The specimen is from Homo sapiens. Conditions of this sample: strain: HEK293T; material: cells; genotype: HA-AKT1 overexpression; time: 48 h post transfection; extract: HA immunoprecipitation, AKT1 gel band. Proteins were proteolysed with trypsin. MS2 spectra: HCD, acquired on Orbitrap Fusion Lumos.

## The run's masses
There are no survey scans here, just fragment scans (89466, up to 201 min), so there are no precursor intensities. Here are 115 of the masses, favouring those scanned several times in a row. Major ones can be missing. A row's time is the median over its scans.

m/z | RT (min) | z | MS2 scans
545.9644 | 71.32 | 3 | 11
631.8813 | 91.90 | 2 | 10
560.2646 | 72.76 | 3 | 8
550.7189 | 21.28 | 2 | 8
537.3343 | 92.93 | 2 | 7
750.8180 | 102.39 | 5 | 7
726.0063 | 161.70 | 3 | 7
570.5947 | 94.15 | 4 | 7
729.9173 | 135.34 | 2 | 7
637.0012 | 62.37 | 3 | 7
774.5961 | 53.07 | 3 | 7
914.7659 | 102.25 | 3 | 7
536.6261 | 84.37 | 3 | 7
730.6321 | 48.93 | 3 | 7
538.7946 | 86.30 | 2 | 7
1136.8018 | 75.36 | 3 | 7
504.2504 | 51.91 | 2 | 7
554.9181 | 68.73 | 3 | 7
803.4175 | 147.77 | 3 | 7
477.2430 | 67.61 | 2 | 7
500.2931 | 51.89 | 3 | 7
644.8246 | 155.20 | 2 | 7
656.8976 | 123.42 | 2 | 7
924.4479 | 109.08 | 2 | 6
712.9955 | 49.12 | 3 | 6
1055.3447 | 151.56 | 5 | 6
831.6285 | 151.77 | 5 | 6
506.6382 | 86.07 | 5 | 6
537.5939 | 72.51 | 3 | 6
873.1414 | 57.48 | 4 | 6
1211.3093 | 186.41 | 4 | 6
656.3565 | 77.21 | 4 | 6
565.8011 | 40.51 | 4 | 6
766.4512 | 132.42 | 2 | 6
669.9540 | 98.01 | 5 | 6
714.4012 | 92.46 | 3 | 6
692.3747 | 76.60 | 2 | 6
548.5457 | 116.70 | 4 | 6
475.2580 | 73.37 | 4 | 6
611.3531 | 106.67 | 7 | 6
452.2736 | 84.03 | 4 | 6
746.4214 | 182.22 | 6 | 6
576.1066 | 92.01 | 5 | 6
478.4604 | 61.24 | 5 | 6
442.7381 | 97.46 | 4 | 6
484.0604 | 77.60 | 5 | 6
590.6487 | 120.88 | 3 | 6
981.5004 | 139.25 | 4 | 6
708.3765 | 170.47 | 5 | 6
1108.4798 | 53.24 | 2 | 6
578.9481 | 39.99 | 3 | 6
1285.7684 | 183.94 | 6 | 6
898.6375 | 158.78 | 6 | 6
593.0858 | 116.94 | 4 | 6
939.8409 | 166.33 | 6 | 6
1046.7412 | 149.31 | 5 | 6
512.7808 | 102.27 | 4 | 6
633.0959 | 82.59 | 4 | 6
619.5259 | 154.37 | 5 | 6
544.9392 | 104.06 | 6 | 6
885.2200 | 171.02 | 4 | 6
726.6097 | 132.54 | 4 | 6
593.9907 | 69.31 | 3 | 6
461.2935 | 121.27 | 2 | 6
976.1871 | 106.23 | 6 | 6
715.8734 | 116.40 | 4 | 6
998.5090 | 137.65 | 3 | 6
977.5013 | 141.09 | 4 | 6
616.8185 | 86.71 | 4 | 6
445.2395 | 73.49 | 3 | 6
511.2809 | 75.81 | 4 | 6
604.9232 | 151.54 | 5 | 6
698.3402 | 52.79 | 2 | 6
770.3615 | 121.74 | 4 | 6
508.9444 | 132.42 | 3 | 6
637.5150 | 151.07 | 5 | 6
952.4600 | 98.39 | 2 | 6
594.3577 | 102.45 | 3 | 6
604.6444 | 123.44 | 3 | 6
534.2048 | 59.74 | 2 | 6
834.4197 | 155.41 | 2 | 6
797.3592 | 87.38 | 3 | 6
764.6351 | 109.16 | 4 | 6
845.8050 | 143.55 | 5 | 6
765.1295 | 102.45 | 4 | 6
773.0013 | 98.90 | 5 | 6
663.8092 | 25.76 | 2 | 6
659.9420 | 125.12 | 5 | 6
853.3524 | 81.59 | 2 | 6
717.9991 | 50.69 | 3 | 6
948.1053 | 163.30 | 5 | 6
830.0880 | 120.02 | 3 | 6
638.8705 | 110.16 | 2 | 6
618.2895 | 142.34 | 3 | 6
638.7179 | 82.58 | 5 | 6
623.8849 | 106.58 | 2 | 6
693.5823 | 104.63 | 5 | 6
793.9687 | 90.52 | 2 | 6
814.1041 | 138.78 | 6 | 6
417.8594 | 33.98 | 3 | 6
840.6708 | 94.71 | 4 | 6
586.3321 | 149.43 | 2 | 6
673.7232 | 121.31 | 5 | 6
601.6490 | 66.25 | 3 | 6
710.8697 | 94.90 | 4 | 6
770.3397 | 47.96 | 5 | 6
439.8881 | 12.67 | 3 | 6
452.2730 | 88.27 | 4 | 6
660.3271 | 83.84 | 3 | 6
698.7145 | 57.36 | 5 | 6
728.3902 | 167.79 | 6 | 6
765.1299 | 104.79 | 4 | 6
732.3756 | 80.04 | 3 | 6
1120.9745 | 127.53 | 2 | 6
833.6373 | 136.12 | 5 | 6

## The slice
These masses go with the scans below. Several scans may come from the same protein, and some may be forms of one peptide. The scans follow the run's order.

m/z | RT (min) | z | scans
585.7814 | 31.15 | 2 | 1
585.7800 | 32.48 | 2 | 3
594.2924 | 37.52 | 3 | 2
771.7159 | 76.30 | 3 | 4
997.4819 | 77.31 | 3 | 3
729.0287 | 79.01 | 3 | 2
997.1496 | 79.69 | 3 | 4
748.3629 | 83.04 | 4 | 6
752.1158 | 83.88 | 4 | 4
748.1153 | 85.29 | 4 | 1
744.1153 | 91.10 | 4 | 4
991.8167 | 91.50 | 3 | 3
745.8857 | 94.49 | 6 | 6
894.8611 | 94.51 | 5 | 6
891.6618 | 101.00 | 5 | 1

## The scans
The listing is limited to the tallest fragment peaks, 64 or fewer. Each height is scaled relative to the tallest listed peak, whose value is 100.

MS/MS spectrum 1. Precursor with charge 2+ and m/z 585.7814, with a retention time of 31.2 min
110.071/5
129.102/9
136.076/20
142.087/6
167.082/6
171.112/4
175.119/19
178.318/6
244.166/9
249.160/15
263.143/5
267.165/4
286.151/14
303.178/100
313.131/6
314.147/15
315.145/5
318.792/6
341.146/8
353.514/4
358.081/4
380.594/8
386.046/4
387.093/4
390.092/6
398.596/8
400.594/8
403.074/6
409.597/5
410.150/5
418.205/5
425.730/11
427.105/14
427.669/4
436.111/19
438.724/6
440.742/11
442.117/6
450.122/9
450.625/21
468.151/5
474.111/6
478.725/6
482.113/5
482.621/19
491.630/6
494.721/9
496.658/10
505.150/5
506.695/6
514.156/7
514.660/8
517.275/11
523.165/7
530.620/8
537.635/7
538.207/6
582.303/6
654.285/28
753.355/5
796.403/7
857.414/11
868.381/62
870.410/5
Peak annotations: y1 +R = 175.12, y2 +Q = 303.18, y3 +D = 418.21, y4 +V = 517.28, y7 +PQD = 857.41, b2 +[Formyl]-ER = 314.15, b5 +PQD = 654.29, b6 +V = 753.36, b7 +D = 868.38, a2 = 286.15, internal PQD = 341.15
Proposed peptide: [Formyl]-ERPQDVDQR 45%
Protein: RAC-alpha serine/threonine-protein kinase (AKT1, P31749), if the peptide is right

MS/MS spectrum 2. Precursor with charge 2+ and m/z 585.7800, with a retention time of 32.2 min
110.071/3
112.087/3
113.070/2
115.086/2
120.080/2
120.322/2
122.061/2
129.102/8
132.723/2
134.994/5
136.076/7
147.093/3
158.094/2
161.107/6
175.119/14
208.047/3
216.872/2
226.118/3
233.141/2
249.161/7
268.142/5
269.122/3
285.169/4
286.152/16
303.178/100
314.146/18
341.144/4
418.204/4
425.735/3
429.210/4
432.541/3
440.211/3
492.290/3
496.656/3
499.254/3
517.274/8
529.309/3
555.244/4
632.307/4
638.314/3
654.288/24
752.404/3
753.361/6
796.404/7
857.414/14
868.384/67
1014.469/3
Peak annotations: y1 +R = 175.12, y2 +Q = 303.18, y3 +D = 418.20, y4 +V = 517.27, y5 +D = 632.31, y7 +PQ = 857.41, y7 2+ = 429.21, b2 +[Formyl]-ER = 314.15, b5 +PQD = 654.29, b6 +V = 753.36, b7 +D = 868.38, y1-NH3 = 158.09, y2-H2O = 285.17, a2 = 286.15, internal PQ = 226.12, internal PQD = 341.14, internal PQDVD = 555.24, R-NH3 immonium = 112.09
Proposed peptide: [Formyl]-ERPQDVDQR 75%
Protein: RAC-alpha serine/threonine-protein kinase (AKT1, P31749), if the peptide is right

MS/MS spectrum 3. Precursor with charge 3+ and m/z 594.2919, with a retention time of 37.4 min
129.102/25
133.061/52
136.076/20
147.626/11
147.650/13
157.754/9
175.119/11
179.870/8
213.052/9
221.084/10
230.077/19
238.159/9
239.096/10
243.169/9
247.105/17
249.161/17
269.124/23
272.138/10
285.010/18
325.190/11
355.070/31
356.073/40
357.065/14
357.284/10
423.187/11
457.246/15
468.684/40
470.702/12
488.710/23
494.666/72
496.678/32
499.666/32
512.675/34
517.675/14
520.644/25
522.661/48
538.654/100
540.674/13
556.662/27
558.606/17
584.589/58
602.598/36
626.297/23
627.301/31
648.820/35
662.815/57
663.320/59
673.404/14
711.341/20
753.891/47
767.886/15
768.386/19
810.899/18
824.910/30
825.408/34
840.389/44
Peak annotations: y1 +N = 133.06, y2 +N = 247.11, y4 +PL = 457.25, b5 = 626.30, b7 +VD = 840.39, b10 2+ +QRE = 627.30, b11 2+ +A = 662.82, b12 2+ +P = 711.34, b13 2+ +L = 767.89, b14 2+ +N = 824.91, y2-NH3 = 230.08, b2-NH3 = 269.12, internal PLN = 325.19, b11 2+ 13C = 663.32, b13 2+ 13C = 768.39, b14 2+ 13C = 825.41
Proposed peptide: ERPQDVDQREAPLNN 99%
Protein: RAC-alpha serine/threonine-protein kinase (AKT1, P31749)

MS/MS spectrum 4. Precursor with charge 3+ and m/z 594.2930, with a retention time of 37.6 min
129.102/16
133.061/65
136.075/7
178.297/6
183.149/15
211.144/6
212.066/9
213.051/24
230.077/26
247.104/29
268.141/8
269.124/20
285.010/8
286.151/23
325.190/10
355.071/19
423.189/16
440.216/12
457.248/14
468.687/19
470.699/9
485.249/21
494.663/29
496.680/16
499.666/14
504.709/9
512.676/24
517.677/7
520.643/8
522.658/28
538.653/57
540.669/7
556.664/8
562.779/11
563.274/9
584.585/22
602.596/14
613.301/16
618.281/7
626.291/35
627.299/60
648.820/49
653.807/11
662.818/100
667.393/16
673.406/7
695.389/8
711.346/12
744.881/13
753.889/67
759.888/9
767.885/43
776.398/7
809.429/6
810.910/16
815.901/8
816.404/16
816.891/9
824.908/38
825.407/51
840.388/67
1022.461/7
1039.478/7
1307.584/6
Same precursor as scan 3 and at about the same time. The peaks in common include that scan's b7, b10 2+, b11 2+, b12 2+, b13 2+, b14 2+, y1 and y2.
Peak annotations: y1 +N = 133.06, y2 +N = 247.10, b2 +ER = 286.15, b5 +PQD = 626.29, b7 +VD = 840.39, b9 2+ +QR = 562.78, b10 2+ +E = 627.30, b11 2+ +A = 662.82, b12 2+ +P = 711.35, b13 2+ +L = 767.89, b14 2+ +N = 824.91, y2-NH3 = 230.08, y4-NH3 = 440.22, y9-NH3 = 1039.48, b2-H2O = 268.14, b2-NH3 = 269.12, b11-H2O 2+ = 653.81, b14-H2O 2+ = 815.90, b14-NH3 2+ = 816.40, internal PL-CO = 183.15, internal PL = 211.14, internal PLN = 325.19, internal QREA = 485.25, b14 2+ 13C = 825.41
Proposed peptide: ERPQDVDQREAPLNN 99%
Protein: RAC-alpha serine/threonine-protein kinase (AKT1, P31749)

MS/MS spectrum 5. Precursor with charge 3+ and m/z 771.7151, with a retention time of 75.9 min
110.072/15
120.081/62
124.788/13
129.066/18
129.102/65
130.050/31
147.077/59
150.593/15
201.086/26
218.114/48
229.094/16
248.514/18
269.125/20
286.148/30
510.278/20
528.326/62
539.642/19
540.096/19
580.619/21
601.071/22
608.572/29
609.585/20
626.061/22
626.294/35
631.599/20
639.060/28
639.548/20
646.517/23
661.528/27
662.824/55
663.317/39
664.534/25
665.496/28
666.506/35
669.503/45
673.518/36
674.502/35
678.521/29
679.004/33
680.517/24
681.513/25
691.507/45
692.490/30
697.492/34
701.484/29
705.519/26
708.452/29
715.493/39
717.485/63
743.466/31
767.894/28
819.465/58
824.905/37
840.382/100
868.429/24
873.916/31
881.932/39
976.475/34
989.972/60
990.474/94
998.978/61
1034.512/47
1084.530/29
Compared with scan 4, the neutral mass is about 532.27 Da heavier. The peaks in common include scan 4's b2, b5, b7, b11 2+, b13 2+ and b14 2+.
Peak annotations: y1 +Q = 147.08, y2 +A = 218.11, b2 +ER = 286.15, b5 +PQD = 626.29, b7 +VD = 840.38, b11 2+ = 662.82, b13 2+ +PL = 767.89, b14 2+ +N = 824.91, b15 2+ +N = 881.93, b17 2+ +FS = 998.98, y1-H2O = 129.07, y1-NH3 = 130.05, y2-NH3 = 201.09, b2-NH3 = 269.13, b17-H2O 2+ = 989.97, b17-NH3 2+ = 990.47, F immonium = 120.08
Proposed peptide: ERPQDVDQREAPLNNFSVAQ 99%
Protein: RAC-alpha serine/threonine-protein kinase (AKT1, P31749)

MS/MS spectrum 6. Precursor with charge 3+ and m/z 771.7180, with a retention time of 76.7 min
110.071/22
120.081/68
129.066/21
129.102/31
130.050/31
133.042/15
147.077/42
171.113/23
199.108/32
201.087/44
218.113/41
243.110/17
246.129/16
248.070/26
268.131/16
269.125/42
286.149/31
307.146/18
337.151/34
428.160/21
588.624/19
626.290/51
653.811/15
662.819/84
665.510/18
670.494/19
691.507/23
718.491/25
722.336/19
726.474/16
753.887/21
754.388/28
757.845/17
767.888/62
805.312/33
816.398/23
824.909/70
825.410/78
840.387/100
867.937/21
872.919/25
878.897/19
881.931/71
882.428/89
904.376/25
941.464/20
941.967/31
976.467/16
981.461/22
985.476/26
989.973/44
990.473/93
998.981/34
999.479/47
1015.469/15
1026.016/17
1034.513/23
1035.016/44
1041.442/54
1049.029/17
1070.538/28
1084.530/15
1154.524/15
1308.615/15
The same precursor as scan 5. Shared peaks include scan 5's b7, b11 2+, b13 2+, b14 2+, b15 2+, b17 2+, y1 and y2.
Peak annotations: y1 +Q = 147.08, y2 +A = 218.11, b2 +ER = 286.15, b5 +PQD = 626.29, b7 +VD = 840.39, b11 2+ = 662.82, b13 2+ +PL = 767.89, b14 2+ +N = 824.91, b15 2+ +N = 881.93, b17 2+ +FS = 998.98, y1-H2O = 129.07, y1-NH3 = 130.05, y2-NH3 = 201.09, b2-NH3 = 269.13, b11-H2O 2+ = 653.81, b14-NH3 2+ = 816.40, b15-H2O 2+ = 872.92, b17-H2O 2+ = 989.97, b17-NH3 2+ = 990.47, internal VA = 171.11, F immonium = 120.08, b14 2+ 13C = 825.41, b15 2+ 13C = 882.43, b17 2+ 13C = 999.48
Proposed peptide: ERPQDVDQREAPLNNFSVAQ 99%
Protein: RAC-alpha serine/threonine-protein kinase (AKT1, P31749)

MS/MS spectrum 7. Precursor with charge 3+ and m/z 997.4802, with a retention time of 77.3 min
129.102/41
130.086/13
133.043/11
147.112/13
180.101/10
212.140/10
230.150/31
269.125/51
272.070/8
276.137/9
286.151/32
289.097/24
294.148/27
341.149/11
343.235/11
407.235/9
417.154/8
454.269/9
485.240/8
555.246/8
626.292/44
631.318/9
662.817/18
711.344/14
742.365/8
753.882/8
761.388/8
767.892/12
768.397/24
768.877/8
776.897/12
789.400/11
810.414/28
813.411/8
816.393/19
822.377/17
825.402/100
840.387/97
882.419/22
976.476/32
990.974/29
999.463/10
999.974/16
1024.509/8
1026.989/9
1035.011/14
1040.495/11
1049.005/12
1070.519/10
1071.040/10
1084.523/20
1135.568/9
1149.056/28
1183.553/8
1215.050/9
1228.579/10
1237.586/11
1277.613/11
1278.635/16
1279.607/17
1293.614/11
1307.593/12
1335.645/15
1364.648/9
Against scan 6, the neutral mass is about 677.29 Da heavier. Shared peaks include scan 6's b2, b5, b7, b11 2+ and b13 2+.
Peak annotations: y1 +K = 147.11, y2 +M[Oxidation] = 294.15, y3 +L = 407.24, b2 +ER = 286.15, b5 +PQD = 626.29, b7 +VD = 840.39, b11 2+ = 662.82, b12 2+ +P = 711.34, b13 2+ +L = 767.89, b14 2+ +N[Deamidated] = 825.40, b15 2+ +N = 882.42, b17 2+ +FS = 999.46, b18 2+ +V = 1049.01, b19 2+ +A = 1084.52, b21 2+ +QC[Carbamidomethyl] = 1228.58, y1-H2O = 129.10, y1-NH3 = 130.09, y2-CH4SO = 230.15, y2-H2O = 276.14, y3-CH4SO = 343.24, y8-NH3 = 976.48, b2-NH3 = 269.13, b7-H2O = 822.38, b11-NH3 = 1307.59, b14-H2O 2+ = 816.39, b17-NH3 2+ = 990.97, b18-NH3 2+ = 1040.50, internal QC[Carbamidomethyl] = 289.10, internal PQD = 341.15, internal QC[Carbamidomethyl]Q = 417.15, internal PQDVD = 555.25, C(cam) immonium = 133.04
Proposed peptide: ERPQDVDQREAPLN[Deamidated]NFSVAQC[Carbamidomethyl]QLM[Oxidation]K 95%
Protein: RAC-alpha serine/threonine-protein kinase (AKT1, P31749)

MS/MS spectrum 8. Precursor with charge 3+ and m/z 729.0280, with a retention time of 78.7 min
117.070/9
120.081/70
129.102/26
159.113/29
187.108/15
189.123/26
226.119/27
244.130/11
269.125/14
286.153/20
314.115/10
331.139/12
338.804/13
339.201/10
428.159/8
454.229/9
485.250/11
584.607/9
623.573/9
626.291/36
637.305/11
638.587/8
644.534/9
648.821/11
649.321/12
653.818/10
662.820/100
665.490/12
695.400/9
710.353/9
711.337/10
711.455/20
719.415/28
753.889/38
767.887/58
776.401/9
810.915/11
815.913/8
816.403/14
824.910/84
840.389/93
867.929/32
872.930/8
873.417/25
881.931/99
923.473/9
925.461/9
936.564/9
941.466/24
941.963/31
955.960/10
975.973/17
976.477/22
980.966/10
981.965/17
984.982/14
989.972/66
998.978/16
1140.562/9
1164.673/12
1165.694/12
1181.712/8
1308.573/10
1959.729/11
Relative to scan 5, the neutral mass is about 128.06 Da lighter. Shared peaks include scan 5's b2, b5, b7, b11 2+, b13 2+, b14 2+, b15 2+ and b17 2+.
Peak annotations: y2 +VA = 189.12, b2 +ER = 286.15, b5 +PQD = 626.29, b7 +VD = 840.39, b11 2+ = 662.82, b12 2+ +P = 711.34, b13 2+ +L = 767.89, b14 2+ +N = 824.91, b15 2+ +N = 881.93, b17 2+ +FS = 998.98, y17-H2O 2+ = 941.47, y17-NH3 2+ = 941.96, b2-NH3 = 269.13, b11-H2O 2+ = 653.82, b14-H2O 2+ = 815.91, b14-NH3 2+ = 816.40, b15-H2O 2+ = 872.93, b15-NH3 2+ = 873.42, b17-H2O 2+ = 989.97, internal SV-CO = 159.11, internal SV = 187.11, internal PQ = 226.12, internal QREA = 485.25, F immonium = 120.08
Proposed peptide: ERPQDVDQREAPLNNFSVA 99%
Protein: RAC-alpha serine/threonine-protein kinase (AKT1, P31749)

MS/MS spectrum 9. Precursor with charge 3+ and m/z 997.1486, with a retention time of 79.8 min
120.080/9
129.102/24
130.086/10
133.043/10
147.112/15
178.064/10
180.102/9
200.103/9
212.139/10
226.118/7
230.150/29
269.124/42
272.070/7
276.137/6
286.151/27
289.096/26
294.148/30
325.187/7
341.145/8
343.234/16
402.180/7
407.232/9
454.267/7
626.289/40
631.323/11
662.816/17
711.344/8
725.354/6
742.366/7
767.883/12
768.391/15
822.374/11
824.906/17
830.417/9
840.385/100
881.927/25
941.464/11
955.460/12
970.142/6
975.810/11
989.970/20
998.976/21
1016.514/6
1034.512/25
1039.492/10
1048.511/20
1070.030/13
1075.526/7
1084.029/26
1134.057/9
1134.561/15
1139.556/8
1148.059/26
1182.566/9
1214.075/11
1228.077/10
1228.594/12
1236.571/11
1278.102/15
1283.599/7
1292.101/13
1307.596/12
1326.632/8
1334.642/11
Relative to scan 7, this peptide measures about 0.99 Da lighter. The peaks in common include that scan's b5, b7, b11 2+, b12 2+, b13 2+, y1, y2 and y3. Shifted by that mass, divided by the ion's charge: scan 7's b14 2+ to 824.91, b15 2+ to 881.93, b17 2+ to 998.98, b18 2+ to 1048.51, b19 2+ to 1084.03.
Peak annotations: y1 +K = 147.11, y2 +M[Oxidation] = 294.15, y3 +L = 407.23, y18 2+ = 1075.53, y20 2+ +VD = 1182.57, b2 +ER = 286.15, b5 +PQD = 626.29, b6 +V = 725.35, b7 +D = 840.39, b11 2+ = 662.82, b12 2+ +P = 711.34, b13 2+ +L = 767.88, b14 2+ +N = 824.91, b15 2+ +N = 881.93, b16 2+ +F = 955.46, b17 2+ +S = 998.98, b18 2+ +V = 1048.51, b19 2+ +A = 1084.03, b20 2+ +Q = 1148.06, b21 2+ +C[Carbamidomethyl] = 1228.08, b22 2+ +Q = 1292.10, y1-H2O = 129.10, y1-NH3 = 130.09, y2-CH4SO = 230.15, y2-H2O = 276.14, y3-CH4SO = 343.23, y5-CH4SO = 631.32, y7-CH4SO = 830.42, y9-CH4SO = 1016.51, b2-NH3 = 269.12, b7-H2O = 822.37, b11-NH3 = 1307.60, b17-H2O 2+ = 989.97, b20-NH3 2+ = 1139.56, b22-NH3 2+ = 1283.60, prec-CH4SO 3+ = 975.81, internal AQ = 200.10, internal PQ = 226.12, internal QC[Carbamidomethyl] = 289.10, internal PLN = 325.19, internal PQD = 341.15, internal C[Carbamidomethyl]QL = 402.18, F immonium = 120.08, C(cam) immonium = 133.04, b13 2+ 13C = 768.39
Proposed peptide: ERPQDVDQREAPLNNFSVAQC[Carbamidomethyl]QLM[Oxidation]K 99%
Protein: RAC-alpha serine/threonine-protein kinase (AKT1, P31749)

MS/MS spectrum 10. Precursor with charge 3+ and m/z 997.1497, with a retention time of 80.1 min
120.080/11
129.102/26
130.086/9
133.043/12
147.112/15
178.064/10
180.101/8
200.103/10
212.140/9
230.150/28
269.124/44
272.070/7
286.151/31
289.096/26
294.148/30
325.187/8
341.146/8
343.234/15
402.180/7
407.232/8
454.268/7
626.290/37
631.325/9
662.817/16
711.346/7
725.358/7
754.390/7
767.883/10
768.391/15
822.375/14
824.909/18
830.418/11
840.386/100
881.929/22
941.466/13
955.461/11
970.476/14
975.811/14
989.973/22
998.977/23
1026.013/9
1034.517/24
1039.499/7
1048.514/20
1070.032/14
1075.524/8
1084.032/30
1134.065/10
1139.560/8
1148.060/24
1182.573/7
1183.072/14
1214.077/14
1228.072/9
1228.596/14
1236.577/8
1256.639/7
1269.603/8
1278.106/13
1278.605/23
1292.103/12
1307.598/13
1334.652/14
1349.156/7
Same precursor as scan 9 and at about the same time. Recurring here: scan 9's b20 2+, b21 2+, b22 2+, y1, y2, y3, y18 2+ and y20 2+.
Peak annotations: y1 +K = 147.11, y2 +M[Oxidation] = 294.15, y3 +L = 407.23, y18 2+ = 1075.52, y20 2+ +VD = 1182.57, b2 +ER = 286.15, b5 +PQD = 626.29, b6 +V = 725.36, b7 +D = 840.39, b11 2+ = 662.82, b12 2+ +P = 711.35, b13 2+ +L = 767.88, b14 2+ +N = 824.91, b15 2+ +N = 881.93, b16 2+ +F = 955.46, b17 2+ +S = 998.98, b18 2+ +V = 1048.51, b19 2+ +A = 1084.03, b20 2+ +Q = 1148.06, b21 2+ +C[Carbamidomethyl] = 1228.07, b22 2+ +Q = 1292.10, y1-H2O = 129.10, y1-NH3 = 130.09, y2-CH4SO = 230.15, y3-CH4SO = 343.23, y5-CH4SO = 631.33, y7-CH4SO = 830.42, b2-NH3 = 269.12, b7-H2O = 822.38, b11-NH3 = 1307.60, b17-H2O 2+ = 989.97, b18-H2O 2+ = 1039.50, prec-CH4SO 3+ = 975.81, internal AQ = 200.10, internal QC[Carbamidomethyl] = 289.10, internal PLN = 325.19, internal PQD = 341.15, internal C[Carbamidomethyl]QL = 402.18, F immonium = 120.08, C(cam) immonium = 133.04, b13 2+ 13C = 768.39, y20 2+ 13C = 1183.07
Proposed peptide: ERPQDVDQREAPLNNFSVAQC[Carbamidomethyl]QLM[Oxidation]K 99%
Protein: RAC-alpha serine/threonine-protein kinase (AKT1, P31749)

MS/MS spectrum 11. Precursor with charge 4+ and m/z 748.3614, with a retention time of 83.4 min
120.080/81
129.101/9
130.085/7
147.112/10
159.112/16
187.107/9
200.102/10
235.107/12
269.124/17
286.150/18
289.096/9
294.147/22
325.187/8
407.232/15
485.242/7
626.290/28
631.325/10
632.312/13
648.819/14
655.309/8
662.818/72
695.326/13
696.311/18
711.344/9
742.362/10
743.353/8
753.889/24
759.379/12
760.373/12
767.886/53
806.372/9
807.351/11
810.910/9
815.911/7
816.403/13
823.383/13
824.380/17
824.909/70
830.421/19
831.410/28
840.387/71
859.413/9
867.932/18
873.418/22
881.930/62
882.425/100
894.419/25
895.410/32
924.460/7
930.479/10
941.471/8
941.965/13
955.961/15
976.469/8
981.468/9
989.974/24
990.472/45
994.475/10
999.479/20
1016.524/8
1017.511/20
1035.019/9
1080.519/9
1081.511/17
Same neutral mass as scan 7, at another charge, but 6 min later. A modification may sit on another residue here, which would move the fragments between the two sites. Shared peaks include scan 7's b11 2+, b12 2+, b13 2+, b15 2+, b17 2+, y1, y2 and y3.
Peak annotations: y1 +K = 147.11, y2 +M[Oxidation] = 294.15, y3 +L = 407.23, y5 +C[Carbamidomethyl]Q = 695.33, y6 +Q = 823.38, y7 +A = 894.42, y9 +SV = 1080.52, b2 +ER = 286.15, b5 +PQD = 626.29, b7 +VD = 840.39, b11 2+ = 662.82, b12 2+ +P = 711.34, b13 2+ +L = 767.89, b14 2+ +N = 824.91, b15 2+ +N[Deamidated] = 882.43, b16 2+ +F = 955.96, b17 2+ +S = 999.48, y1-H2O = 129.10, y1-NH3 = 130.09, y5-CH4SO = 631.33, y7-CH4SO = 830.42, y8-NH3 = 976.47, y9-CH4SO = 1016.52, b2-NH3 = 269.12, b13-NH3 2+ = 759.38, b15-H2O 2+ = 873.42, b17-H2O 2+ = 990.47, internal SV-CO = 159.11, internal SV = 187.11, internal AQ = 200.10, internal FS = 235.11, internal QC[Carbamidomethyl] = 289.10, internal PLN = 325.19, F immonium = 120.08
Proposed peptide: ERPQDVDQREAPLNN[Deamidated]FSVAQC[Carbamidomethyl]QLM[Oxidation]K 85%
Protein: RAC-alpha serine/threonine-protein kinase (AKT1, P31749)

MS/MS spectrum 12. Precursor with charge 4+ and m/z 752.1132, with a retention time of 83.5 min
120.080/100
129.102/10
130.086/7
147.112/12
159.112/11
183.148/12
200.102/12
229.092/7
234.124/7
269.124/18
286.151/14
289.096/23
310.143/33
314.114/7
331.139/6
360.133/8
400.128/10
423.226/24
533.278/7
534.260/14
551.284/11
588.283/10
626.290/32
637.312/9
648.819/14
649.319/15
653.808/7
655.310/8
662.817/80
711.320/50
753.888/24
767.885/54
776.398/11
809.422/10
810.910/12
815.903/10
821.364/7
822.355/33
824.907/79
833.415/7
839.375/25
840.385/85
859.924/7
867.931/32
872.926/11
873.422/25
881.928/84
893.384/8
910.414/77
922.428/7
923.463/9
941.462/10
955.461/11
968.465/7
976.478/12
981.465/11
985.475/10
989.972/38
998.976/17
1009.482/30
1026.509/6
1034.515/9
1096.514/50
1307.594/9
Relative to scan 10, this peptide measures about 16.00 Da heavier. The peaks in common include that scan's b7, b11 2+, b13 2+, b14 2+, b15 2+, b16 2+, b17 2+ and y1. Shifted by that mass: scan 10's y2 to 310.14, y3 to 423.23.
Peak annotations: y1 +K = 147.11, y2 +M[Dioxidation] = 310.14, y3 +L = 423.23, y4 +Q = 551.28, y5 +C[Carbamidomethyl] = 711.32, y6 +Q = 839.38, y7 +A = 910.41, y8 +V = 1009.48, y9 +S = 1096.51, b2 +ER = 286.15, b5 +PQD = 626.29, b7 +VD = 840.39, b11 2+ = 662.82, b13 2+ +PL = 767.89, b14 2+ +N = 824.91, b15 2+ +N = 881.93, b15 3+ = 588.28, b16 2+ +F = 955.46, b16 3+ = 637.31, b17 2+ +S = 998.98, y1-H2O = 129.10, y1-NH3 = 130.09, y4-H2O = 533.28, y4-NH3 = 534.26, y6-NH3 = 822.36, y7-NH3 = 893.38, b2-NH3 = 269.12, b11-NH3 = 1307.59, b11-H2O 2+ = 653.81, b14-H2O 2+ = 815.90, b15-H2O 2+ = 872.93, b15-NH3 2+ = 873.42, b17-H2O 2+ = 989.97, internal AQ = 200.10, internal NN = 229.09, internal QC[Carbamidomethyl] = 289.10, internal AQC[Carbamidomethyl] = 360.13, F immonium = 120.08
Proposed peptide: ERPQDVDQREAPLNNFSVAQC[Carbamidomethyl]QLM[Dioxidation]K 90%
Protein: RAC-alpha serine/threonine-protein kinase (AKT1, P31749)

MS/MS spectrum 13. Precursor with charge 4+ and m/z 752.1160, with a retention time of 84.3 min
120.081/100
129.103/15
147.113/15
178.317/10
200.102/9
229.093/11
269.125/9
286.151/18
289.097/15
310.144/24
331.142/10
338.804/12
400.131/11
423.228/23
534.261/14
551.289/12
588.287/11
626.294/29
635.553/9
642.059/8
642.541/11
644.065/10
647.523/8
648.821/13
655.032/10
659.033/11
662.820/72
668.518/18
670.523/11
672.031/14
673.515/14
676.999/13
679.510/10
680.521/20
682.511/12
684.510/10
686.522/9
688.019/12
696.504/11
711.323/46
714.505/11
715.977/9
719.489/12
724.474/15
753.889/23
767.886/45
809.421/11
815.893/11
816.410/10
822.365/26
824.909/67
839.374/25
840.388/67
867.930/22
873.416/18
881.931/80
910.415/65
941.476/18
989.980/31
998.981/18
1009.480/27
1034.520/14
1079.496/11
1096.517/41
Same precursor as scan 12. Recurring here: that scan's y2, y3, y4, y5, y6, y7, y8 and y9.
Peak annotations: y1 +K = 147.11, y2 +M[Dioxidation] = 310.14, y3 +L = 423.23, y4 +Q = 551.29, y5 +C[Carbamidomethyl] = 711.32, y6 +Q = 839.37, y7 +A = 910.42, y8 +V = 1009.48, y9 +S = 1096.52, b2 +ER = 286.15, b5 +PQD = 626.29, b7 +VD = 840.39, b11 2+ = 662.82, b13 2+ +PL = 767.89, b14 2+ +N = 824.91, b15 2+ +N = 881.93, b15 3+ = 588.29, b17 2+ +FS = 998.98, y1-H2O = 129.10, y4-NH3 = 534.26, y9-NH3 = 1079.50, y15-H2O 2+ = 867.93, b2-NH3 = 269.13, b7-H2O = 822.37, b14-H2O 2+ = 815.89, b15-NH3 2+ = 873.42, b17-H2O 2+ = 989.98, internal AQ = 200.10, internal NN = 229.09, internal QC[Carbamidomethyl] = 289.10, F immonium = 120.08
Proposed peptide: ERPQDVDQREAPLNNFSVAQC[Carbamidomethyl]QLM[Dioxidation]K 90%
Protein: RAC-alpha serine/threonine-protein kinase (AKT1, P31749)

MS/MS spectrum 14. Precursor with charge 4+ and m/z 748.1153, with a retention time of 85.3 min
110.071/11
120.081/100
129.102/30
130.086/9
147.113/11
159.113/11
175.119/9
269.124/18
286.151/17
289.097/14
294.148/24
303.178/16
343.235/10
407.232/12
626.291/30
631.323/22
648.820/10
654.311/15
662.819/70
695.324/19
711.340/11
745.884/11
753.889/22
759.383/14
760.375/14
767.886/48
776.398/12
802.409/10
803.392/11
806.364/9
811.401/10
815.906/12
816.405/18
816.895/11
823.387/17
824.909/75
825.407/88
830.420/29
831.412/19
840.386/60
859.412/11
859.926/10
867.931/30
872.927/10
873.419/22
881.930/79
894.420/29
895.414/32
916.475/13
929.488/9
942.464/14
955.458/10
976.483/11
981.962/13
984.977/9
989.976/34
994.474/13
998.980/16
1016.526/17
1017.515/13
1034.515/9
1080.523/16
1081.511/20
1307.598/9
Same neutral mass as scan 10, at another charge, but 5 min later. The peaks in common include scan 10's b13 2+, b14 2+, b15 2+, b16 2+, b17 2+, y1, y2 and y3.
Peak annotations: y1 +K = 147.11, y2 +M[Oxidation] = 294.15, y3 +L = 407.23, y5 +C[Carbamidomethyl]Q = 695.32, y6 +Q = 823.39, y7 +A = 894.42, y9 +SV = 1080.52, b2 +ER = 286.15, b5 +PQD = 626.29, b7 +VD = 840.39, b11 2+ = 662.82, b12 2+ +P = 711.34, b13 2+ +L = 767.89, b14 2+ +N = 824.91, b15 2+ +N = 881.93, b16 2+ +F = 955.46, b17 2+ +S = 998.98, y1-H2O = 129.10, y1-NH3 = 130.09, y3-CH4SO = 343.24, y5-CH4SO = 631.32, y6-CH4SO = 759.38, y6-NH3 = 806.36, y7-CH4SO = 830.42, y8-CH4SO = 929.49, y9-CH4SO = 1016.53, y15-H2O 2+ = 859.93, b2-NH3 = 269.12, b11-NH3 = 1307.60, b11-NH3 2+ = 654.31, b14-H2O 2+ = 815.91, b15-H2O 2+ = 872.93, b15-NH3 2+ = 873.42, b17-H2O 2+ = 989.98, internal QC[Carbamidomethyl] = 289.10, F immonium = 120.08, b14-H2O 2+ 13C = 816.41, b14 2+ 13C = 825.41
Proposed peptide: ERPQDVDQREAPLNNFSVAQC[Carbamidomethyl]QLM[Oxidation]K 99%
Protein: RAC-alpha serine/threonine-protein kinase (AKT1, P31749)

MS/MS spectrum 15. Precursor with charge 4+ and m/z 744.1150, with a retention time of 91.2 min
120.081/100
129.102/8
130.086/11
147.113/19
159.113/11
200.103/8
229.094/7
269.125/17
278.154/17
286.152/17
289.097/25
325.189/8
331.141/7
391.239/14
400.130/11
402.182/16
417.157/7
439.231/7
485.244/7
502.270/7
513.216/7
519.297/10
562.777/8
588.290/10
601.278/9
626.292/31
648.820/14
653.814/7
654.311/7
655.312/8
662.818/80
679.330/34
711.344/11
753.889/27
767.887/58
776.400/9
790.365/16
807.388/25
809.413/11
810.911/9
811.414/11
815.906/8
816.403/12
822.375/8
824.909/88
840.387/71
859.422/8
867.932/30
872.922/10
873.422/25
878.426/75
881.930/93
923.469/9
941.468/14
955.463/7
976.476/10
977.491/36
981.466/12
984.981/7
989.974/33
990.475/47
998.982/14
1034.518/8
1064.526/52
Relative to scan 9, the neutral mass is about 15.99 Da lighter. Recurring here: scan 9's b11 2+, b12 2+, b13 2+, b14 2+, b15 2+, b16 2+, b17 2+ and y1. Moved by the same mass: that scan's y2 to 278.15, y3 to 391.24.
Peak annotations: y1 +K = 147.11, y2 +M = 278.15, y3 +L = 391.24, y4 +Q = 519.30, y5 +C[Carbamidomethyl] = 679.33, y6 +Q = 807.39, y7 +A = 878.43, y8 +V = 977.49, y9 +S = 1064.53, b2 +ER = 286.15, b5 +PQD = 626.29, b7 +VD = 840.39, b9 2+ +QR = 562.78, b11 2+ +EA = 662.82, b12 2+ +P = 711.34, b13 2+ +L = 767.89, b14 2+ +N = 824.91, b15 2+ +N = 881.93, b15 3+ = 588.29, b16 2+ +F = 955.46, b17 2+ +S = 998.98, y1-H2O = 129.10, y1-NH3 = 130.09, y4-NH3 = 502.27, y6-NH3 = 790.37, b2-NH3 = 269.13, b7-H2O = 822.38, b11-H2O 2+ = 653.81, b11-NH3 2+ = 654.31, b14-H2O 2+ = 815.91, b15-H2O 2+ = 872.92, b15-NH3 2+ = 873.42, b17-H2O 2+ = 989.97, b17-NH3 2+ = 990.48, internal AQ = 200.10, internal NN = 229.09, internal QC[Carbamidomethyl] = 289.10, internal PLN = 325.19, internal C[Carbamidomethyl]QL = 402.18, internal QC[Carbamidomethyl]Q = 417.16, internal PLNN = 439.23, F immonium = 120.08, b14-H2O 2+ 13C = 816.40
Proposed peptide: ERPQDVDQREAPLNNFSVAQC[Carbamidomethyl]QLMK 99%
Protein: RAC-alpha serine/threonine-protein kinase (AKT1, P31749)

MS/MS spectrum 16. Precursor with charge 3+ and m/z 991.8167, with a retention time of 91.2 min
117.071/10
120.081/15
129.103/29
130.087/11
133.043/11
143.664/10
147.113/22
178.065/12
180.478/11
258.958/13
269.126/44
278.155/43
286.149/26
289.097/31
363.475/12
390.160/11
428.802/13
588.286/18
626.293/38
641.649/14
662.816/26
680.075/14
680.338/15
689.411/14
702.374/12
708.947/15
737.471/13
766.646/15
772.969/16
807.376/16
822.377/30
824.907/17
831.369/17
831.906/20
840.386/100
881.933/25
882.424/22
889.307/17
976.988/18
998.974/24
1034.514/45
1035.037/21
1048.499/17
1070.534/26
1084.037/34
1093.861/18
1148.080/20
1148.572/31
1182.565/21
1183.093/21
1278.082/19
The same neutral mass as scan 15, at another charge and at about the same time. The peaks in common include that scan's b7, b11 2+, b14 2+, b15 2+, b17 2+, y1, y2 and y6.
Peak annotations: y1 +K = 147.11, y2 +M = 278.16, y6 = 807.38, b2 +ER = 286.15, b5 +PQD = 626.29, b7 +VD = 840.39, b11 2+ = 662.82, b14 2+ +PLN = 824.91, b15 2+ +N = 881.93, b17 2+ +FS = 998.97, b18 2+ +V = 1048.50, b19 2+ +A = 1084.04, b20 2+ +Q = 1148.08, y1-H2O = 129.10, y1-NH3 = 130.09, b2-NH3 = 269.13, b7-H2O = 822.38, internal QC[Carbamidomethyl] = 289.10, F immonium = 120.08, C(cam) immonium = 133.04, b20 2+ 13C = 1148.57
Proposed peptide: ERPQDVDQREAPLNNFSVAQC[Carbamidomethyl]QLMK 99%
Protein: RAC-alpha serine/threonine-protein kinase (AKT1, P31749)

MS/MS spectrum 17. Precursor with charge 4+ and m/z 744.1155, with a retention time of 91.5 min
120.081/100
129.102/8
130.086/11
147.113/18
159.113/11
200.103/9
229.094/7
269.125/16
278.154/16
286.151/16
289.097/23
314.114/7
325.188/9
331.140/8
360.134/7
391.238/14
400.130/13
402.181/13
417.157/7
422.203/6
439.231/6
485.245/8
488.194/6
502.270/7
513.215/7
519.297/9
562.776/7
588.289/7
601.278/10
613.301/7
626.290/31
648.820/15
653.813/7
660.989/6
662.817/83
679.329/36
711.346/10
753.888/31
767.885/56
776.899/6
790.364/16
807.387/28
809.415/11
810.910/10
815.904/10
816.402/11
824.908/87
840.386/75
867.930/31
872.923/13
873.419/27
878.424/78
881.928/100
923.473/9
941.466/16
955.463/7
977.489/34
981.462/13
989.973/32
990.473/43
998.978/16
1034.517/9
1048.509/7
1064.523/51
The same precursor as scan 15 and at about the same time. Recurring here: that scan's y2, y3, y4, y5, y6, y7, y8 and y9.
Peak annotations: y1 +K = 147.11, y2 +M = 278.15, y3 +L = 391.24, y4 +Q = 519.30, y5 +C[Carbamidomethyl] = 679.33, y6 +Q = 807.39, y7 +A = 878.42, y8 +V = 977.49, y9 +S = 1064.52, b2 +ER = 286.15, b5 +PQD = 626.29, b7 +VD = 840.39, b9 2+ +QR = 562.78, b11 2+ +EA = 662.82, b12 2+ +P = 711.35, b13 2+ +L = 767.89, b14 2+ +N = 824.91, b15 2+ +N = 881.93, b15 3+ = 588.29, b16 2+ +F = 955.46, b17 2+ +S = 998.98, b18 2+ +V = 1048.51, y1-H2O = 129.10, y1-NH3 = 130.09, y4-NH3 = 502.27, y6-NH3 = 790.36, b2-NH3 = 269.13, b11-H2O 2+ = 653.81, b14-H2O 2+ = 815.90, b15-H2O 2+ = 872.92, b15-NH3 2+ = 873.42, b17-H2O 2+ = 989.97, b17-NH3 2+ = 990.47, internal AQ = 200.10, internal NN = 229.09, internal QC[Carbamidomethyl] = 289.10, internal PLN = 325.19, internal AQC[Carbamidomethyl] = 360.13, internal C[Carbamidomethyl]QL = 402.18, internal QC[Carbamidomethyl]Q = 417.16, internal PLNN = 439.23, internal QREA = 485.25, internal AQC[Carbamidomethyl]Q = 488.19, F immonium = 120.08, b14-H2O 2+ 13C = 816.40
Proposed peptide: ERPQDVDQREAPLNNFSVAQC[Carbamidomethyl]QLMK 99%
Protein: RAC-alpha serine/threonine-protein kinase (AKT1, P31749)

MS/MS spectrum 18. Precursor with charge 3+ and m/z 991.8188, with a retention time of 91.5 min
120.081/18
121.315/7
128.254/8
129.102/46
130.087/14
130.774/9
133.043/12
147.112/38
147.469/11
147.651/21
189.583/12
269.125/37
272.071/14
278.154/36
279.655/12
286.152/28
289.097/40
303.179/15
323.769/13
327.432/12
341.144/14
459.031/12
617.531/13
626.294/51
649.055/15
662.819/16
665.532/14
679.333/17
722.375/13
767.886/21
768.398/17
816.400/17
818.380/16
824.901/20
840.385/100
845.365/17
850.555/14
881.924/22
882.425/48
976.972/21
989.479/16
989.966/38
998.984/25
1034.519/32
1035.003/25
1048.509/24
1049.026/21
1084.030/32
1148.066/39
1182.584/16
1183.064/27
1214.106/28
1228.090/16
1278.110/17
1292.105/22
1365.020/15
Same neutral mass as scan 17, at another charge and at about the same time. Recurring here: that scan's b13 2+, b14 2+, b15 2+, b17 2+, b18 2+, y1, y2 and y5.
Peak annotations: y1 +K = 147.11, y2 +M = 278.15, y5 +C[Carbamidomethyl]QL = 679.33, b2 +ER = 286.15, b5 +PQD = 626.29, b7 +VD = 840.39, b11 2+ = 662.82, b13 2+ +PL = 767.89, b14 2+ +N = 824.90, b15 2+ +N = 881.92, b17 2+ +FS = 998.98, b18 2+ +V = 1048.51, b19 2+ +A = 1084.03, b20 2+ +Q = 1148.07, b21 2+ +C[Carbamidomethyl] = 1228.09, b22 2+ +Q = 1292.11, y1-H2O = 129.10, y1-NH3 = 130.09, b2-NH3 = 269.13, b14-NH3 2+ = 816.40, b17-H2O 2+ = 989.97, internal QC[Carbamidomethyl] = 289.10, internal PQD = 341.14, F immonium = 120.08, C(cam) immonium = 133.04
Proposed peptide: ERPQDVDQREAPLNNFSVAQC[Carbamidomethyl]QLMK 99%
Protein: RAC-alpha serine/threonine-protein kinase (AKT1, P31749)

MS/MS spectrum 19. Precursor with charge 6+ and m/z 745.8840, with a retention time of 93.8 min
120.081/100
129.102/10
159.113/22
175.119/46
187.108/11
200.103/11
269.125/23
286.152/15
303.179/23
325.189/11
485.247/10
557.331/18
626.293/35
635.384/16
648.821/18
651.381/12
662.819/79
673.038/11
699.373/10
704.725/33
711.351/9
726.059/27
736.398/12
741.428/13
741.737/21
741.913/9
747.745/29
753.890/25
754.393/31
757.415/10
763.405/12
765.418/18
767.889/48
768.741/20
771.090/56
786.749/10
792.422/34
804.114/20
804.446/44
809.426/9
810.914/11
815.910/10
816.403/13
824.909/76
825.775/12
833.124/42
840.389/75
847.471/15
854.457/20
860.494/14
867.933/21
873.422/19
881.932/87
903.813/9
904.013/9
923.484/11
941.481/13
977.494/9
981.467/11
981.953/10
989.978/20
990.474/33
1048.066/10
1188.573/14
Against scan 14, this peptide measures about 1480.83 Da heavier. Shared peaks include scan 14's b2, b5, b7, b11 2+, b12 2+, b13 2+, b14 2+ and b15 2+.
Peak annotations: y1 +R = 175.12, y9 2+ = 557.33, y10 2+ +R = 635.38, y17 3+ = 726.06, y18 3+ +Q = 768.74, y19 3+ +A = 792.42, y21 3+ +SV = 854.46, b2 +ER = 286.15, b5 +PQD = 626.29, b7 +VD = 840.39, b11 2+ = 662.82, b12 2+ +P = 711.35, b13 2+ +L = 767.89, b14 2+ +N = 824.91, b15 2+ +N = 881.93, y12-H2O 2+ = 741.43, y12-NH3 2+ = 741.91, b2-NH3 = 269.13, b14-H2O 2+ = 815.91, b14-NH3 2+ = 816.40, b15-NH3 2+ = 873.42, b17-H2O 2+ = 989.98, b17-NH3 2+ = 990.47, internal SV-CO = 159.11, internal SV = 187.11, internal AQ = 200.10, internal PLN = 325.19, internal QREA = 485.25, F immonium = 120.08
Proposed peptide: ERPQDVDQREAPLNNFSVAQC[Carbamidomethyl]QLM[Oxidation]KTERPRPNTFIIR 90%
Protein: RAC-alpha serine/threonine-protein kinase (AKT1, P31749)

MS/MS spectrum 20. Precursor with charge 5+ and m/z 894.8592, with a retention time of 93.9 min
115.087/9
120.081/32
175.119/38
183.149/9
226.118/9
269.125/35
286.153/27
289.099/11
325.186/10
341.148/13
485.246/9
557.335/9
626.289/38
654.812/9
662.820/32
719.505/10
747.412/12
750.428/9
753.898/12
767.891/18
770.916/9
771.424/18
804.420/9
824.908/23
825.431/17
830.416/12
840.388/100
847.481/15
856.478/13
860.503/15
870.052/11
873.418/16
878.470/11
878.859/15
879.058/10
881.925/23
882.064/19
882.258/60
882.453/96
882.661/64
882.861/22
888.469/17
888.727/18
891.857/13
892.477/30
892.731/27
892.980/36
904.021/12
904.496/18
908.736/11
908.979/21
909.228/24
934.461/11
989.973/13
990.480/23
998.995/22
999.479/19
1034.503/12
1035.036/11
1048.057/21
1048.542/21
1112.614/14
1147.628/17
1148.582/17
Same neutral mass as scan 19, in a different charge state and at about the same time. The peaks in common include that scan's b5, b7, b11 2+, b13 2+, b14 2+, b15 2+, y1 and y9 2+.
Peak annotations: y1 +R = 175.12, y7 = 860.50, y9 2+ +PR = 557.34, y12 2+ +TER = 750.43, y20 3+ = 825.43, b2 +ER = 286.15, b5 +PQD = 626.29, b7 +VD = 840.39, b11 2+ = 662.82, b13 2+ +PL = 767.89, b14 2+ +N = 824.91, b15 2+ +N = 881.93, b17 2+ +FS = 999.00, b2-NH3 = 269.13, b15-NH3 2+ = 873.42, b17-H2O 2+ = 989.97, b17-NH3 2+ = 990.48, prec-CH4SO 5+ = 882.06, internal PLN = 325.19, internal PQD = 341.15, internal QREA = 485.25, F immonium = 120.08, prec-CH4SO 5+ 13C = 882.26, prec-CH4SO 5+ 13C2 = 882.45
Proposed peptide: ERPQDVDQREAPLNNFSVAQC[Carbamidomethyl]QLM[Oxidation]KTERPRPNTFIIR 90%
Protein: RAC-alpha serine/threonine-protein kinase (AKT1, P31749)

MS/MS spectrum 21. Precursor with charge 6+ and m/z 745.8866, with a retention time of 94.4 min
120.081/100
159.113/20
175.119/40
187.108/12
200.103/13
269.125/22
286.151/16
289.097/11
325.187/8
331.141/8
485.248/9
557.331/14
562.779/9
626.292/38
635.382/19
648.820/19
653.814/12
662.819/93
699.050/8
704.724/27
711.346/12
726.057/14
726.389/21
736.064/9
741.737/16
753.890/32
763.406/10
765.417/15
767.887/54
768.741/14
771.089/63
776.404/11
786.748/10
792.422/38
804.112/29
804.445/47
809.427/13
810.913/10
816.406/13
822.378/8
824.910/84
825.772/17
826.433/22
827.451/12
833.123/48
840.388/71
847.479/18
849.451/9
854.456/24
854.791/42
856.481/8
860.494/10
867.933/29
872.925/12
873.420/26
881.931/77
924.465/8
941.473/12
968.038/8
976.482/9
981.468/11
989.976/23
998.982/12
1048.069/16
Same precursor as scan 19. Shared peaks include that scan's b15 2+, y1, y9 2+, y10 2+, y17 3+, y18 3+, y19 3+ and y21 3+.
Peak annotations: y1 +R = 175.12, y7 = 860.49, y9 2+ +PR = 557.33, y10 2+ +R = 635.38, y17 3+ = 726.06, y18 3+ +Q = 768.74, y19 3+ +A = 792.42, y21 3+ +SV = 854.46, b2 +ER = 286.15, b5 +PQD = 626.29, b7 +VD = 840.39, b9 2+ +QR = 562.78, b11 2+ +EA = 662.82, b12 2+ +P = 711.35, b13 2+ +L = 767.89, b14 2+ +N = 824.91, b15 2+ +N = 881.93, b17 2+ +FS = 998.98, b2-NH3 = 269.13, b7-H2O = 822.38, b11-H2O 2+ = 653.81, b15-H2O 2+ = 872.93, b15-NH3 2+ = 873.42, b17-H2O 2+ = 989.98, internal SV-CO = 159.11, internal SV = 187.11, internal AQ = 200.10, internal QC[Carbamidomethyl] = 289.10, internal PLN = 325.19, internal QREA = 485.25, F immonium = 120.08, y17 3+ 13C = 726.39, y21 3+ 13C = 854.79
Proposed peptide: ERPQDVDQREAPLNNFSVAQC[Carbamidomethyl]QLM[Oxidation]KTERPRPNTFIIR 99%
Protein: RAC-alpha serine/threonine-protein kinase (AKT1, P31749)

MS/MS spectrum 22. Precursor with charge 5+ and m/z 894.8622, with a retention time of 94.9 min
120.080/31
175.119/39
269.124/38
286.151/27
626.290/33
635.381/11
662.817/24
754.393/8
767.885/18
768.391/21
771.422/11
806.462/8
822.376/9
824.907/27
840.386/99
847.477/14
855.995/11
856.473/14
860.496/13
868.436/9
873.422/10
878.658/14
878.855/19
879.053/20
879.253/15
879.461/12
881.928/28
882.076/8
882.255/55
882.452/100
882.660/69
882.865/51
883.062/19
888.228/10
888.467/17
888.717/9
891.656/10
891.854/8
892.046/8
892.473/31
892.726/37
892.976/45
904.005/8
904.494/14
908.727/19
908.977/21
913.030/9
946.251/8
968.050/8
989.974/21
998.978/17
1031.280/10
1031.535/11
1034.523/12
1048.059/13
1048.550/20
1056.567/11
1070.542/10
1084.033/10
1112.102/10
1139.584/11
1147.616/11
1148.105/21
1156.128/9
Same neutral mass as scan 21, in a different charge state. Recurring here: scan 21's b11 2+, b13 2+, b14 2+, b15 2+, b17 2+, y1, y7 and y10 2+.
Peak annotations: y1 +R = 175.12, y7 = 860.50, y10 2+ +RPR = 635.38, b2 +ER = 286.15, b5 +PQD = 626.29, b7 +VD = 840.39, b11 2+ = 662.82, b13 2+ +PL = 767.89, b14 2+ +N = 824.91, b15 2+ +N = 881.93, b17 2+ +FS = 998.98, b19 2+ +VA = 1084.03, b2-NH3 = 269.12, b7-H2O = 822.38, b15-NH3 2+ = 873.42, b17-H2O 2+ = 989.97, F immonium = 120.08, b13 2+ 13C = 768.39
Proposed peptide: ERPQDVDQREAPLNNFSVAQC[Carbamidomethyl]QLM[Oxidation]KTERPRPNTFIIR 90%
Protein: RAC-alpha serine/threonine-protein kinase (AKT1, P31749)

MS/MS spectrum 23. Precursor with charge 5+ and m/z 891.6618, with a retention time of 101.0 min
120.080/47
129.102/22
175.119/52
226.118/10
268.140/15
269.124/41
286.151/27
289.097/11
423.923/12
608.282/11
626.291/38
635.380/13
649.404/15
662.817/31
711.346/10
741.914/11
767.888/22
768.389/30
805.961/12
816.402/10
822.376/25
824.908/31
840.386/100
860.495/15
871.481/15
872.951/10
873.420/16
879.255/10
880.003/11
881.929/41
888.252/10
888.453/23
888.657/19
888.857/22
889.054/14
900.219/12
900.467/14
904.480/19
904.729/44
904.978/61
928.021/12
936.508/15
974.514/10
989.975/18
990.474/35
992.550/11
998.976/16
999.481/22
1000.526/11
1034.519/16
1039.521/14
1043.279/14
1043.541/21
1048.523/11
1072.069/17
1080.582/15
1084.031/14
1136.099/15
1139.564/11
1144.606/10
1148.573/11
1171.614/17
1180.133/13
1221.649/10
Against scan 20, the neutral mass is about 15.99 Da lighter. Shared peaks include that scan's b7, b11 2+, b13 2+, b14 2+, b15 2+, b17 2+, y1 and y7.
Peak annotations: y1 +R = 175.12, y5 = 649.40, y7 +PN = 860.50, y10 2+ +RPR = 635.38, y10 3+ = 423.92, y14 2+ = 880.00, y17 2+ +C[Carbamidomethyl]QL = 1080.58, y18 2+ +Q = 1144.61, y19 2+ +A = 1180.13, b2 +ER = 286.15, b5 +PQD = 626.29, b7 +VD = 840.39, b11 2+ = 662.82, b12 2+ +P = 711.35, b13 2+ +L = 767.89, b14 2+ +N = 824.91, b15 2+ +N = 881.93, b17 2+ +FS = 998.98, b18 2+ +V = 1048.52, b19 2+ +A = 1084.03, y12-NH3 2+ = 741.91, y13-NH3 2+ = 805.96, y14-NH3 2+ = 871.48, y15-NH3 2+ = 928.02, y17-NH3 2+ = 1072.07, y18-NH3 2+ = 1136.10, y19-NH3 2+ = 1171.61, b2-H2O = 268.14, b2-NH3 = 269.12, b5-H2O = 608.28, b7-H2O = 822.38, b14-NH3 2+ = 816.40, b15-NH3 2+ = 873.42, b17-H2O 2+ = 989.98, b17-NH3 2+ = 990.47, b18-H2O 2+ = 1039.52, b20-NH3 2+ = 1139.56, prec-NH3 5+ = 888.25, internal PQ = 226.12, internal QC[Carbamidomethyl] = 289.10, F immonium = 120.08, b13 2+ 13C = 768.39, prec-NH3 5+ 13C = 888.45, prec-NH3 5+ 13C2 = 888.66, prec-NH3 5+ 13C3 = 888.86, b17 2+ 13C = 999.48
Proposed peptide: ERPQDVDQREAPLNNFSVAQC[Carbamidomethyl]QLMKTERPRPNTFIIR 90%
Protein: RAC-alpha serine/threonine-protein kinase (AKT1, P31749)

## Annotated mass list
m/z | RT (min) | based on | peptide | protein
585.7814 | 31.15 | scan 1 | [Formyl]-ERPQDVDQR (only a guess) | AKT1, if the peptide is right
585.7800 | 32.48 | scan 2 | [Formyl]-ERPQDVDQR (uncertain) | AKT1, if the peptide is right
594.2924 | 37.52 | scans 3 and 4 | ERPQDVDQREAPLNN | AKT1
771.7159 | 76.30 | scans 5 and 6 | ERPQDVDQREAPLNNFSVAQ | AKT1
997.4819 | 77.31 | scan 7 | ERPQDVDQREAPLN[Deamidated]NFSVAQC[Carbamidomethyl]QLM[Oxidation]K | AKT1
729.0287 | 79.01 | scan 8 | ERPQDVDQREAPLNNFSVA | AKT1
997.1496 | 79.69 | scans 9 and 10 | ERPQDVDQREAPLNNFSVAQC[Carbamidomethyl]QLM[Oxidation]K | AKT1
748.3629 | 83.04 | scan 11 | ERPQDVDQREAPLNN[Deamidated]FSVAQC[Carbamidomethyl]QLM[Oxidation]K | AKT1
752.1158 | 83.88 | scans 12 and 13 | ERPQDVDQREAPLNNFSVAQC[Carbamidomethyl]QLM[Dioxidation]K | AKT1
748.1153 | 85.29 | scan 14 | ERPQDVDQREAPLNNFSVAQC[Carbamidomethyl]QLM[Oxidation]K | AKT1
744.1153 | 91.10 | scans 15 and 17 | ERPQDVDQREAPLNNFSVAQC[Carbamidomethyl]QLMK | AKT1
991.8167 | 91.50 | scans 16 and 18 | ERPQDVDQREAPLNNFSVAQC[Carbamidomethyl]QLMK | AKT1
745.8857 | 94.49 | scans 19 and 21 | ERPQDVDQREAPLNNFSVAQC[Carbamidomethyl]QLM[Oxidation]KTERPRPNTFIIR | AKT1
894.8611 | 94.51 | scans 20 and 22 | ERPQDVDQREAPLNNFSVAQC[Carbamidomethyl]QLM[Oxidation]KTERPRPNTFIIR | AKT1
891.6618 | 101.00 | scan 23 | ERPQDVDQREAPLNNFSVAQC[Carbamidomethyl]QLMKTERPRPNTFIIR | AKT1

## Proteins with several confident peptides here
- Scans 3, 4, 5, 6, 7, 8, 9, 10, 11, 12, 13, 14, 15, 16, 17, 18, 19, 20, 21, 22 and 23: 5 peptides of RAC-alpha serine/threonine-protein kinase (AKT1, P31749). These scans cover residues 40-76 of its 480 residues. Scans 1 and 2 may belong here too.